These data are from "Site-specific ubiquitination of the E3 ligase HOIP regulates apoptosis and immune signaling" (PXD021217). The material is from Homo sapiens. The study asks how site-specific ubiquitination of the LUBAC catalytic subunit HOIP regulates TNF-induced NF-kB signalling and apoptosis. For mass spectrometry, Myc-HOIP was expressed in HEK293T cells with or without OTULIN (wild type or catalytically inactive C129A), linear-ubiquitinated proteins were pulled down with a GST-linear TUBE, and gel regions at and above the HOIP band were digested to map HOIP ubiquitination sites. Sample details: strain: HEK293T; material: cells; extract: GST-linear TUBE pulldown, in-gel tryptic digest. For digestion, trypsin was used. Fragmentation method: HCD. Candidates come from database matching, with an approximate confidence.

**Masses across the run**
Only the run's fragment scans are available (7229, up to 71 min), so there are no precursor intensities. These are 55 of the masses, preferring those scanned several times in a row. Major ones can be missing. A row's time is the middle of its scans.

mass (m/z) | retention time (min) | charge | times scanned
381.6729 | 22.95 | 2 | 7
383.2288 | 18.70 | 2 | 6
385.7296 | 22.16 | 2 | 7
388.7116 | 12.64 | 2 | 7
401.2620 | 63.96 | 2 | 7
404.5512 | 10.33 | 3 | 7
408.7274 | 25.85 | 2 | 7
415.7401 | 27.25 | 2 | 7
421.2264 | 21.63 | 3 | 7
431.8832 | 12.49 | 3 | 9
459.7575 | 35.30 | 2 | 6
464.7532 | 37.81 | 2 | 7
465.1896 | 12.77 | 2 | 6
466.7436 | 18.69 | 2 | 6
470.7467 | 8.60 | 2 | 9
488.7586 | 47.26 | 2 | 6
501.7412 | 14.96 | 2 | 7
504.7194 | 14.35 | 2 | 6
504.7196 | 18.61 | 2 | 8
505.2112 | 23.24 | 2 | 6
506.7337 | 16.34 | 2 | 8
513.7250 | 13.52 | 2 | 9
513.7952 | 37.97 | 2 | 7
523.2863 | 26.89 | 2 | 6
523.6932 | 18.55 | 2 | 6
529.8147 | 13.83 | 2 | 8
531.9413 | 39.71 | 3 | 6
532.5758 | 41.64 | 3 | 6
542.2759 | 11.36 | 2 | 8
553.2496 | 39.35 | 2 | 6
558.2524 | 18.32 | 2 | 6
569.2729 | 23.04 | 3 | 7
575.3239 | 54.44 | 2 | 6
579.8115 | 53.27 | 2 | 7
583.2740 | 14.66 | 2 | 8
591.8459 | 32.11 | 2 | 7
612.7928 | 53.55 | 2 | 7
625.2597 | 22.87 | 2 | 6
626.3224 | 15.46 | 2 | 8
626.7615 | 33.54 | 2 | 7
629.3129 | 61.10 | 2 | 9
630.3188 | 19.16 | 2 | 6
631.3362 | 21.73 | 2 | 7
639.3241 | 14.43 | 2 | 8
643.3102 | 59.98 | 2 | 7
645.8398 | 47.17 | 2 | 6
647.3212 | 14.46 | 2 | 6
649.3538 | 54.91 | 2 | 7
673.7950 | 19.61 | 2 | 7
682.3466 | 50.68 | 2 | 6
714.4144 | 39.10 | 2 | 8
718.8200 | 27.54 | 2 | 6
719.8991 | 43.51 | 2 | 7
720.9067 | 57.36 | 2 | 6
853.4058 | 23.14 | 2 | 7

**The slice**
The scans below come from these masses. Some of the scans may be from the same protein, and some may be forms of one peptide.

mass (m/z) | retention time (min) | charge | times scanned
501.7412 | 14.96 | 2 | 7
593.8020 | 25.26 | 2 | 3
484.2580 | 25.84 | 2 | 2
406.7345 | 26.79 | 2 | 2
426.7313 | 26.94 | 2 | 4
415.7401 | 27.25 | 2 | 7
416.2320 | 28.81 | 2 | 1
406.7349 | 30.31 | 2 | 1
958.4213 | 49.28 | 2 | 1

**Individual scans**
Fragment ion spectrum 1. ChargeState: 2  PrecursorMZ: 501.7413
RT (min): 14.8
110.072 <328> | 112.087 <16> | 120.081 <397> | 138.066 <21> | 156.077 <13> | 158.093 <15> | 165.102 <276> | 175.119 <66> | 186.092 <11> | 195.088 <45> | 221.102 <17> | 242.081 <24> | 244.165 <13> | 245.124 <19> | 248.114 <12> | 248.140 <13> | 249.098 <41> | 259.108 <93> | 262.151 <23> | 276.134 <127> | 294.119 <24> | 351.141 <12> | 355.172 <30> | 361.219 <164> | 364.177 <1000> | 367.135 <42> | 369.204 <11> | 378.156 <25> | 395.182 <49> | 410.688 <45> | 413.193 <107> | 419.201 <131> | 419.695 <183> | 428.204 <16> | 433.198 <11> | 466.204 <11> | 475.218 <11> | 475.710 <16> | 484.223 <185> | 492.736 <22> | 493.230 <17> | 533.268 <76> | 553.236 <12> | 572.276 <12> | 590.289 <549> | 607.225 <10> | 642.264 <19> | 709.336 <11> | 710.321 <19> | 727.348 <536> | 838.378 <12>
Marked peaks:
y1	175.119
y2	262.151
y3	361.219
y5	533.268
y6	590.289
y7	727.348
y7^2	364.177
y8^2	428.204
b2	276.134
b3	413.193
b6	642.264
y1-17	158.093
y2-17	245.124
y6-18	572.276
y7-18	709.336
y7-17	710.321
y7-18^2	355.172
y8-17	838.378
y8-18^2	419.201
y8-17^2	419.695
b2-17	259.108
b3-18	395.182
a2	248.140
precursor-18^2	492.736
precursor-17^2	493.230
internal-HG	195.088
internal-HGGD	367.135
imm H	110.072
imm R-17	112.087
imm F	120.081
Leading candidate: FQHGGDVSR, probability 0.99

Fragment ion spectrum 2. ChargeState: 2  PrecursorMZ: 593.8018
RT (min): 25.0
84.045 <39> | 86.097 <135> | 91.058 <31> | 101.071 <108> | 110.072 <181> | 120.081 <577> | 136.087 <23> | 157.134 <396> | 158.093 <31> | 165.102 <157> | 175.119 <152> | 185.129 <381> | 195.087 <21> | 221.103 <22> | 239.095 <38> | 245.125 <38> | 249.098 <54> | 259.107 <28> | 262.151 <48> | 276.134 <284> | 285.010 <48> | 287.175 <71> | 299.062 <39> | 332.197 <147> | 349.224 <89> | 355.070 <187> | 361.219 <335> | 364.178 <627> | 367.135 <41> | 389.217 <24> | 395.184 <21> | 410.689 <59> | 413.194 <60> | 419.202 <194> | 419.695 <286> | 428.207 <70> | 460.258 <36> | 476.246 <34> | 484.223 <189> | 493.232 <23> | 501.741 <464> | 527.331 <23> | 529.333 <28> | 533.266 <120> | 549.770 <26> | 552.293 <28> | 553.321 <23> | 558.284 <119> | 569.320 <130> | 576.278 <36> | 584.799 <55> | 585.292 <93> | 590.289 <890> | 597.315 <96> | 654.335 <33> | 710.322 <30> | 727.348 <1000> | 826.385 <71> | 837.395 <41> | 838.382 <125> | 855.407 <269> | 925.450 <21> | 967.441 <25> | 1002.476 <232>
Compared with scan 1, this peptide measures about 184.12 Da heavier. Recurring here: scan 1's y1, y2, y3, y5, y6, y7, y7^2 and y8^2. Shifted by that mass: scan 1's b2 to 460.258 (b4 here), b3 to 597.315 (b5 here), b6 to 826.385 (b8 here).
Marked peaks:
y1	175.119
y2	262.151
y3	361.219
y4	476.246
y5	533.266
y6	590.289
y7	727.348
y7^2	364.178
y8	855.407
y8^2	428.207
y9	1002.476
y9^2	501.741
y10^2	558.284
b2	185.129
b3	332.197
b4	460.258
b5	597.315
b6	654.335
b8	826.385
b9	925.450
y1-17	158.093
y2-17	245.125
y7-17	710.322
y8-18	837.395
y8-17	838.382
y8-18^2	419.202
y8-17^2	419.695
y9-17^2	493.232
y10-17^2	549.770
a2	157.134
a5	569.320
precursor-18^2	584.799
precursor-17^2	585.292
internal-HG	195.087
internal-FQ	276.134
internal-HGGD	367.135
internal-LFQ	389.217
internal-FQH	413.194
imm Q-17	84.045
imm L/I	86.097
imm Q	101.071
imm H	110.072
imm F	120.081
Leading candidate: ALFQHGGDVSR, probability 0.99

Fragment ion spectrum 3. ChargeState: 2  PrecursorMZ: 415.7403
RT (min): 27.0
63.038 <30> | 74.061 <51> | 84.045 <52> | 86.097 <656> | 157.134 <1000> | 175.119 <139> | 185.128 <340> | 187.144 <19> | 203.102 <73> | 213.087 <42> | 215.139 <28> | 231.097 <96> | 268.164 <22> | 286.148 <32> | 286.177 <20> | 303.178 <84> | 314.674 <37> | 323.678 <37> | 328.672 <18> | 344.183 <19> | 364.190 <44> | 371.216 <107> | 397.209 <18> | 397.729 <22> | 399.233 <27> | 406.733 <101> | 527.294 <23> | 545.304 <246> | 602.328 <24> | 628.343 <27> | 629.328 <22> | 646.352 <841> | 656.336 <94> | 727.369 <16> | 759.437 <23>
Marked peaks:
y1	175.119
y2	303.178
y4	545.304
y5	646.352
y5^2	323.678
y6	759.437
b2	185.128
b3	286.177
y2-17	286.148
y3-17	399.233
y4-18	527.294
y5-18	628.343
y5-17	629.328
y5-18^2	314.674
y6-18^2	371.216
b3-18	268.164
b4-18	397.209
a2	157.134
precursor-18^2	406.733
internal-LT-28	187.144
internal-TE-28	203.102
internal-TE-18	213.087
internal-LT	215.139
internal-TE	231.097
internal-LTE	344.183
imm T	74.061
imm E-18	84.045
imm L/I	86.097
Leading candidate: ALTELQR, probability 0.98

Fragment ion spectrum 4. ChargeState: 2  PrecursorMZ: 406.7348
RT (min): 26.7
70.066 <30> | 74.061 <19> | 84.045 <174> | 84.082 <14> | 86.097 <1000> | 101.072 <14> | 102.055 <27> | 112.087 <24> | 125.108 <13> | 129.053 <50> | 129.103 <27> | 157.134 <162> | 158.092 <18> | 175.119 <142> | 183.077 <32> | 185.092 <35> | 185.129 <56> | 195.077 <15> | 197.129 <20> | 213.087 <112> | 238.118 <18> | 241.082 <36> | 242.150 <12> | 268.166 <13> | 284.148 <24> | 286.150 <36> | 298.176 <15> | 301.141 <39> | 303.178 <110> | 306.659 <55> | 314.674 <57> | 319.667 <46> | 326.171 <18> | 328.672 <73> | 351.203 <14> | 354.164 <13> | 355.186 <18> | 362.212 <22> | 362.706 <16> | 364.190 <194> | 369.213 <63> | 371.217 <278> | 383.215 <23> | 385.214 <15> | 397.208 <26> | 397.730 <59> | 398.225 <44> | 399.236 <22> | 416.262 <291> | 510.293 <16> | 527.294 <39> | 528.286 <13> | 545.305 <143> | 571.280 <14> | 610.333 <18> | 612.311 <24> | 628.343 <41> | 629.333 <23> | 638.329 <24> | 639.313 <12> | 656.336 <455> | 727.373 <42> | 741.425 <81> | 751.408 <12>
Compared with scan 3, this peptide measures about 18.01 Da lighter. Recurring here: scan 3's b2, y1, y2 and y4. Shifted by that mass, divided by the ion's charge: that scan's b3 to 268.166, y5 to 628.343, y5^2 to 314.674, y6 to 741.425.
Marked peaks:
y1	175.119
y2	303.178
y3	416.262
y4	545.305
y5	628.343
y5^2	314.674
y6	741.425
y6^2	371.217
b2	185.129
b3	268.166
b4	397.208
b5	510.293
y1-17	158.092
y2-17	286.150
y3-17	399.236
y4-18	527.294
y5-18	610.333
y6-18^2	362.212
y6-17^2	362.706
a2	157.134
a4	369.213
precursor-18^2	397.730
precursor-17^2	398.225
internal-T[Dehydrated]E-28	185.092
internal-T[Dehydrated]E-18	195.077
internal-LT[Dehydrated]	197.129
internal-T[Dehydrated]E	213.087
internal-LQ	242.150
internal-LT[Dehydrated]E	326.171
imm E-18	84.045
imm L/I	86.097
imm Q	101.072
imm E	102.055
imm R-17	112.087
Leading candidate: ALT[Dehydrated]ELQR, probability 0.85

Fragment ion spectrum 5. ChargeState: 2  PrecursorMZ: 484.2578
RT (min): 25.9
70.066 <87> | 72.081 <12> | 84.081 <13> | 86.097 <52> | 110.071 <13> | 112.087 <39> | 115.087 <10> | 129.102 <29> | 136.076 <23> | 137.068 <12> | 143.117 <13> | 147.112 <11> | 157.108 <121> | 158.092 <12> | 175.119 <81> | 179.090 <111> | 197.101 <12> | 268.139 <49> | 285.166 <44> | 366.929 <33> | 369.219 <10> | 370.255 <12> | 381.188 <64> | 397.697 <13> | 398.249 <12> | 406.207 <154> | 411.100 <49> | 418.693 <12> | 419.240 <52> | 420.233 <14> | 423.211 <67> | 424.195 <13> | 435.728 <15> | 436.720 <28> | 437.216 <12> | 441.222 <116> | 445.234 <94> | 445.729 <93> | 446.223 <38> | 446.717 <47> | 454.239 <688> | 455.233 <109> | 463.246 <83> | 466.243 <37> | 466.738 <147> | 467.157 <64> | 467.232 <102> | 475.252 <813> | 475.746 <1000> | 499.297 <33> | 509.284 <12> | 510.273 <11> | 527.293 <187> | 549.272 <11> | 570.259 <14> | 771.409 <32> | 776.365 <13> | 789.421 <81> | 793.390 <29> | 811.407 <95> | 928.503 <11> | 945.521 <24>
Marked peaks:
y1	175.119
y3	419.240
y4	570.259
y6^2	420.233
b2	285.166
b3	398.249
b4	549.272
b6	793.390
y1-18	157.108
y1-17	158.092
b2-17	268.139
b6-17	776.365
a3	370.255
precursor-18^2	475.252
precursor-17^2	475.746
imm P	70.066
imm L/I	86.097
imm R-17	112.087
Leading candidate: QRLEPFR plus a sodium ion in place of a proton (+21.982 Da), site not determined, probability 0.55

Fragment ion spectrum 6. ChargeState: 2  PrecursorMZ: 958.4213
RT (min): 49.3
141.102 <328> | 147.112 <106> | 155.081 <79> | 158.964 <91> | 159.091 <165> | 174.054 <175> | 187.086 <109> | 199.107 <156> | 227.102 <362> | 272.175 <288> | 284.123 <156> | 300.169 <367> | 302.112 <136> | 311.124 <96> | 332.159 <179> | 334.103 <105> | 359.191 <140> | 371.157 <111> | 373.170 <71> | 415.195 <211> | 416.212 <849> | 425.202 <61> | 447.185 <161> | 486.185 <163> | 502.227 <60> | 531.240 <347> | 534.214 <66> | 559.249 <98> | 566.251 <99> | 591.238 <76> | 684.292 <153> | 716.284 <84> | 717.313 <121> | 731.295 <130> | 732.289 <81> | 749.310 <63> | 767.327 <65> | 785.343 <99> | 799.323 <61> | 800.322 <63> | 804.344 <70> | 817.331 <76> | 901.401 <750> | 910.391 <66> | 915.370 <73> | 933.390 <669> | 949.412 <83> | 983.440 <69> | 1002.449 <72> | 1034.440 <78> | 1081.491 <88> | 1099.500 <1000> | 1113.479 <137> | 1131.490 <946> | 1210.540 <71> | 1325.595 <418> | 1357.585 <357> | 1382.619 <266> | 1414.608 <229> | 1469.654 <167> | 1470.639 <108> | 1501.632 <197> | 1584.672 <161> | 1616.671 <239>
Marked peaks:
y1	147.112
y3	359.191
y4	416.212
y5	531.240
y6	749.310
y8	933.390
y9	1034.440
y10	1131.490
y10^2	566.251
y12	1357.585
y13	1414.608
y14	1501.632
y15	1616.671
b2	300.169
b3	415.195
b4	502.227
b5	559.249
b7	785.343
b9	983.440
y6-18	731.295
y10-18	1113.479
y15-17^2	800.322
b7-18	767.327
a2	272.175
precursor-18^2	949.412
internal-GP	155.081
internal-PT	199.107
internal-PE	227.102
internal-GPE	284.123
internal-WD	302.112
internal-W[Dioxidation]D	334.103
internal-SGPE	371.157
internal-PEPT	425.202
internal-PTPSW[Dioxidation]D	716.284
imm W	159.091
Leading candidate: LWDSGPEPTPSW[Dioxidation]DGPDK, probability 0.55; else LW[Dioxidation]DSGPEPTPSWDGPDK, probability 0.25

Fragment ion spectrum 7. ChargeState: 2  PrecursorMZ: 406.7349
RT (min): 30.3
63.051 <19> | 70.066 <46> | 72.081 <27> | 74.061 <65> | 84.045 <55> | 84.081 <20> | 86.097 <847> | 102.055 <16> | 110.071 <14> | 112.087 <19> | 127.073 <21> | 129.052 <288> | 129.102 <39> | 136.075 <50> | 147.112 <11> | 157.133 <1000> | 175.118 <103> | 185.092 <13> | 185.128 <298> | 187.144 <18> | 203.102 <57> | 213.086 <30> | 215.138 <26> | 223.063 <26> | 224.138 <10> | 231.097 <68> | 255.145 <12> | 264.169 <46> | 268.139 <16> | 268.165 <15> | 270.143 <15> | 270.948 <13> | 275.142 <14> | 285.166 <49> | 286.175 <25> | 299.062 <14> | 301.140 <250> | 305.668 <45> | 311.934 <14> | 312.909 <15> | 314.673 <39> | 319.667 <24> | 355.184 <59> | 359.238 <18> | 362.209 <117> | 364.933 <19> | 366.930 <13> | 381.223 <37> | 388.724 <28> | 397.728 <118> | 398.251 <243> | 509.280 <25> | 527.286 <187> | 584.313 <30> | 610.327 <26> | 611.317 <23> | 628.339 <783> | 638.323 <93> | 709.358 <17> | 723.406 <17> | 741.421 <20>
Marked peaks: none
Leading candidate: unassigned

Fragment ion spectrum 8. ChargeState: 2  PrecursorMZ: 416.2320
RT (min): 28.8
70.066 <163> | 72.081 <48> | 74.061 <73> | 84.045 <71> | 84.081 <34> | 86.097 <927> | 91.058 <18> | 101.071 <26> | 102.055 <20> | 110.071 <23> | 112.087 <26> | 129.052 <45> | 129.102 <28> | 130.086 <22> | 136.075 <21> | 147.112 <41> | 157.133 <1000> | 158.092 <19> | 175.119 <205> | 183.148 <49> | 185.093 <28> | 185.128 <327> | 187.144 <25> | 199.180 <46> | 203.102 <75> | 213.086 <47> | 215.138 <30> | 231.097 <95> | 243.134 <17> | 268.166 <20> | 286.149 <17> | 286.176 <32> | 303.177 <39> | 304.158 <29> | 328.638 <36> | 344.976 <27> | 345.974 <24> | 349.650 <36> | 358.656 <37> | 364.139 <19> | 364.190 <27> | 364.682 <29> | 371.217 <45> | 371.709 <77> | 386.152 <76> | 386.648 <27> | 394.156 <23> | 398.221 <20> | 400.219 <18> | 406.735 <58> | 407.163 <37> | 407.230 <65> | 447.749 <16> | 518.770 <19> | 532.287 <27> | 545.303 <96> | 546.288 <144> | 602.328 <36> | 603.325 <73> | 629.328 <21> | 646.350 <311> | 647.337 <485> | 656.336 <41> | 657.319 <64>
Against scan 3, this peptide measures about 0.98 Da heavier. The peaks in common include that scan's b2, b3 and y1. Moved by the same mass: that scan's y2 to 304.158, y4 to 546.288, y5 to 647.337.
Marked peaks:
y1	175.119
y2	304.158
y4	546.288
y5	647.337
b2	185.128
b3	286.176
y1-17	158.092
y2-18	286.149
y3-17	400.219
y5-18	629.328
y6-18^2	371.709
b3-18	268.166
a2	157.133
precursor-18^2	407.230
internal-LT-28	187.144
internal-TE-28	203.102
internal-TE-18	213.086
internal-LT	215.138
internal-TE	231.097
internal-EL	243.134
imm T	74.061
imm E-18	84.045
imm L/I	86.097
imm E	102.055
imm R-17	112.087
Leading candidate: ALTELQ[Deamidated]R, probability 0.80

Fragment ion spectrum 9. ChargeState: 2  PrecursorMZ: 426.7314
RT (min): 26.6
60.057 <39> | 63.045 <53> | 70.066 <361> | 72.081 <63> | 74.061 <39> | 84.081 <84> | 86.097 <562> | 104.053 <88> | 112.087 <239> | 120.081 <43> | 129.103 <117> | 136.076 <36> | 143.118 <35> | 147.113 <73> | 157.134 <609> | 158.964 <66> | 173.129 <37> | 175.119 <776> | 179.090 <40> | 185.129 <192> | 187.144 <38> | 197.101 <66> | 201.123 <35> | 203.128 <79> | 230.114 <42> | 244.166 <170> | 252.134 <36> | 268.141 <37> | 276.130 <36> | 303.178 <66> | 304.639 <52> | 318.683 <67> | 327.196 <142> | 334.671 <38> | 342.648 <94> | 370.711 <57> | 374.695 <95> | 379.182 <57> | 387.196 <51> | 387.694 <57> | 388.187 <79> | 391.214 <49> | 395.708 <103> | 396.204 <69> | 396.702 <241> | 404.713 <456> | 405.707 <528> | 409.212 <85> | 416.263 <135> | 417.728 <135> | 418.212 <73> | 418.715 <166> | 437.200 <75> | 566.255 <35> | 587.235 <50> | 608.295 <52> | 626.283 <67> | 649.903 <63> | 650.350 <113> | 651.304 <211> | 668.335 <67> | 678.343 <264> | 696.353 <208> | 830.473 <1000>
Relative to scan 3, the neutral mass is about 21.98 Da heavier. Recurring here: that scan's b2, y1 and y2. Moved by the same mass, divided by the ion's charge: scan 3's y5 to 668.335, y5^2 to 334.671.
Marked peaks:
y1	175.119
y2	303.178
y3	416.263
y5	668.335
y5^2	334.671
y6^2	391.214
b2	185.129
b4	437.200
b6	678.343
y5-17	651.304
a2	157.134
a6	650.350
precursor-18^2	417.728
imm T	74.061
imm L/I	86.097
imm R-17	112.087
Leading candidate: ALTELQR + a sodium ion in place of a proton (+21.982 Da) (site open), probability 0.90

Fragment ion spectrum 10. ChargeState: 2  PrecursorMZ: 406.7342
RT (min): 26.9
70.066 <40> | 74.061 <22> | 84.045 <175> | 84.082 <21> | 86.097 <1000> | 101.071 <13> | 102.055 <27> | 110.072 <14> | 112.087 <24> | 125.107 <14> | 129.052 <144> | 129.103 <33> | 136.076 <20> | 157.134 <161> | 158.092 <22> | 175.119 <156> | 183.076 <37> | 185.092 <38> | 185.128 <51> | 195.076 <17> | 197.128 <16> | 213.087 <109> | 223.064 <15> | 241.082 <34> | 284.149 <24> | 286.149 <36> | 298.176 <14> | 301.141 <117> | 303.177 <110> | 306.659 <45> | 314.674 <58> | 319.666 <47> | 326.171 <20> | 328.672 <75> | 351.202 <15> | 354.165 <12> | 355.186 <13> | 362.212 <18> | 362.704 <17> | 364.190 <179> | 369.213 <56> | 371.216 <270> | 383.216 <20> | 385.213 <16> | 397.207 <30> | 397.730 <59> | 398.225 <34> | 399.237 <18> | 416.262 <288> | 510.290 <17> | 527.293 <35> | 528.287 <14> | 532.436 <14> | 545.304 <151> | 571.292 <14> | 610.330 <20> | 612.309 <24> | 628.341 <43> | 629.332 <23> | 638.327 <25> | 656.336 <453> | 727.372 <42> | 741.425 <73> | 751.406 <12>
The same precursor as scan 4 and at about the same time. The peaks in common include that scan's y1, y2, y3, y4, y5, y5^2, y6 and y6^2.
Marked peaks:
y1	175.119
y2	303.177
y3	416.262
y4	545.304
y5	628.341
y5^2	314.674
y6	741.425
y6^2	371.216
b2	185.128
b4	397.207
b5	510.290
y1-17	158.092
y2-17	286.149
y3-17	399.237
y4-18	527.293
y5-18	610.330
y6-18^2	362.212
y6-17^2	362.704
a2	157.134
a4	369.213
precursor-18^2	397.730
precursor-17^2	398.225
internal-T[Dehydrated]E-28	185.092
internal-T[Dehydrated]E-18	195.076
internal-LT[Dehydrated]	197.128
internal-T[Dehydrated]E	213.087
internal-LT[Dehydrated]E	326.171
imm E-18	84.045
imm L/I	86.097
imm Q	101.071
imm E	102.055
imm R-17	112.087
Leading candidate: ALT[Dehydrated]ELQR, probability 0.85

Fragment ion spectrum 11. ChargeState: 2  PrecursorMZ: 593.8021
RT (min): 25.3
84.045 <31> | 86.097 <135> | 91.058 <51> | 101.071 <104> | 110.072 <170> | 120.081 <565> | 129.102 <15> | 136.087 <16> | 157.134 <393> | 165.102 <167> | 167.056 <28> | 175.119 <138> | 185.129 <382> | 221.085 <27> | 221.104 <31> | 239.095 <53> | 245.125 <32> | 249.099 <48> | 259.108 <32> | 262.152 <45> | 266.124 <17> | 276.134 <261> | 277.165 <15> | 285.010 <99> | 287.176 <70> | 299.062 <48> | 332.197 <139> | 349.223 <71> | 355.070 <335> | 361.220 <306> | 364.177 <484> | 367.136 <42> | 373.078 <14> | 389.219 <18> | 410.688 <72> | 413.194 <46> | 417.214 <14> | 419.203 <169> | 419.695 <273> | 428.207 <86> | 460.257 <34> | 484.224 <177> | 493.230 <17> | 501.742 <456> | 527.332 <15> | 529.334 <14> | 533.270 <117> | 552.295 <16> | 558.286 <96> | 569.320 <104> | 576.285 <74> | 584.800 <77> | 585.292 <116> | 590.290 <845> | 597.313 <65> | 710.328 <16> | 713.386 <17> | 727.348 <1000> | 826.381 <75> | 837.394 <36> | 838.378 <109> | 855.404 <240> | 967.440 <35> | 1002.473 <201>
The same precursor as scan 2 and at about the same time. Recurring here: scan 2's y6, y7, y7^2, y8, y8^2, y9, y9^2 and y10^2.
Marked peaks:
y1	175.119
y2	262.152
y3	361.220
y5	533.270
y6	590.290
y7	727.348
y7^2	364.177
y8	855.404
y8^2	428.207
y9	1002.473
y9^2	501.742
y10^2	558.286
b2	185.129
b3	332.197
b4	460.257
b5	597.313
b8	826.381
y2-17	245.125
y7-17	710.328
y8-18	837.394
y8-17	838.378
y8-18^2	419.203
y8-17^2	419.695
y9-17^2	493.230
a2	157.134
a5	569.320
precursor-18^2	584.800
precursor-17^2	585.292
internal-QH	266.124
internal-FQ	276.134
internal-HGGD	367.136
internal-LFQ	389.219
internal-FQH	413.194
imm Q-17	84.045
imm L/I	86.097
imm Q	101.071
imm H	110.072
imm F	120.081
Leading candidate: ALFQHGGDVSR, probability 0.99

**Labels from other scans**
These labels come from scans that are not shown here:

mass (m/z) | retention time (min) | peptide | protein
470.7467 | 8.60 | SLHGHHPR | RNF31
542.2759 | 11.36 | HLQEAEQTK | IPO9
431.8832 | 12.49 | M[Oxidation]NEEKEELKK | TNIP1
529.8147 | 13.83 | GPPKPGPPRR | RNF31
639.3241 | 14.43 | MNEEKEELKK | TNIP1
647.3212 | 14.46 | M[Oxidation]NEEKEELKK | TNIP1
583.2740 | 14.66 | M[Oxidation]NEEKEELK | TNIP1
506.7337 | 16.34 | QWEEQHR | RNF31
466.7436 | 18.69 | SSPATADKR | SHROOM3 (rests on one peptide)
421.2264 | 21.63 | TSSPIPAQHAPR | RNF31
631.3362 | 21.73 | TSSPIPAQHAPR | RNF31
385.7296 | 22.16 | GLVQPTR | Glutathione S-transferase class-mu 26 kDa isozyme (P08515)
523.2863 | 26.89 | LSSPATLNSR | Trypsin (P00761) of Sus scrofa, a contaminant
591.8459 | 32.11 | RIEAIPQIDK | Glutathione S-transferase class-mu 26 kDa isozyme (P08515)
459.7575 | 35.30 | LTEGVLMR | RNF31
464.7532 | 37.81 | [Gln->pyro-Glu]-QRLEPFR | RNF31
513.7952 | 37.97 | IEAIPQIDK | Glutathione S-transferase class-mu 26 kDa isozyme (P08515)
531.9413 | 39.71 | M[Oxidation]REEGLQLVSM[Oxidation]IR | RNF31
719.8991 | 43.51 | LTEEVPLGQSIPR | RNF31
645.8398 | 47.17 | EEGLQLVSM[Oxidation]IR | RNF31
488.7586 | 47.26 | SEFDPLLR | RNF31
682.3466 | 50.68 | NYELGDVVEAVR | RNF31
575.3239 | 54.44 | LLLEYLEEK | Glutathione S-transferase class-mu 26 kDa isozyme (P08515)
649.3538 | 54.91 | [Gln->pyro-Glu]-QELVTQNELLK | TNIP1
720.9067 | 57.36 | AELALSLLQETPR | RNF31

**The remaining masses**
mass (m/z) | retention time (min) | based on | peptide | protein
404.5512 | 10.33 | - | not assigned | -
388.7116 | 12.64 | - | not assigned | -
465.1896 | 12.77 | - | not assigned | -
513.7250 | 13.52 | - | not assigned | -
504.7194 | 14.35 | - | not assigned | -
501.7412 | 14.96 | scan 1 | FQHGGDVSR | RNF31
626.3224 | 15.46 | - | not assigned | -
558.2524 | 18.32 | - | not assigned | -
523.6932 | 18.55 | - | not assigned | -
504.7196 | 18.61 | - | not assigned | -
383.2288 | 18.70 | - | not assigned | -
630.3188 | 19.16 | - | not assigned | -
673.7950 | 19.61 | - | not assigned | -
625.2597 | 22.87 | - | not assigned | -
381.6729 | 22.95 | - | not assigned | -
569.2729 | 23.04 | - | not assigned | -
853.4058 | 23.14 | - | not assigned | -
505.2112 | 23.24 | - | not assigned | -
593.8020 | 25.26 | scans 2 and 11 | ALFQHGGDVSR | RNF31
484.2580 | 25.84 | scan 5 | QRLEPFR + a sodium ion in place of a proton (+21.982 Da) (site open) (uncertain) | RNF31, if the peptide is right
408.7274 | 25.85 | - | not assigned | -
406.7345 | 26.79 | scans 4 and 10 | ALT[Dehydrated]ELQR | RNF31
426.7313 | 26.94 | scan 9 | ALTELQR with a sodium ion in place of a proton (+21.982 Da); the site is not settled | RNF31
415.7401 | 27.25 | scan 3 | ALTELQR | RNF31
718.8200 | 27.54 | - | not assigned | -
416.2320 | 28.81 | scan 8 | ALTELQ[Deamidated]R (uncertain) | RNF31, if the peptide is right
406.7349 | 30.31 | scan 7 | not assigned | -
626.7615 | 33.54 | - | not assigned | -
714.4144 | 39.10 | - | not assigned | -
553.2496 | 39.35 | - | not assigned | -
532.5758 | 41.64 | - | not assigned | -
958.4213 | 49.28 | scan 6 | LWDSGPEPTPSW[Dioxidation]DGPDK (uncertain) | RNF31, if the peptide is right
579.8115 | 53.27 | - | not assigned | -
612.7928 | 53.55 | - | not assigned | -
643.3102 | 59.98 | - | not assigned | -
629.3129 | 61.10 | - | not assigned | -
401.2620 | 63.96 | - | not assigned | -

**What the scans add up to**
- Scans 1, 2, 3, 4, 9, 10 and 11: 3 peptides of E3 ubiquitin-protein ligase RNF31 (RNF31, Q96EP0). These scans cover residues 597-614 of its 1072 residues. Scans 5, 6 and 8 may belong here too.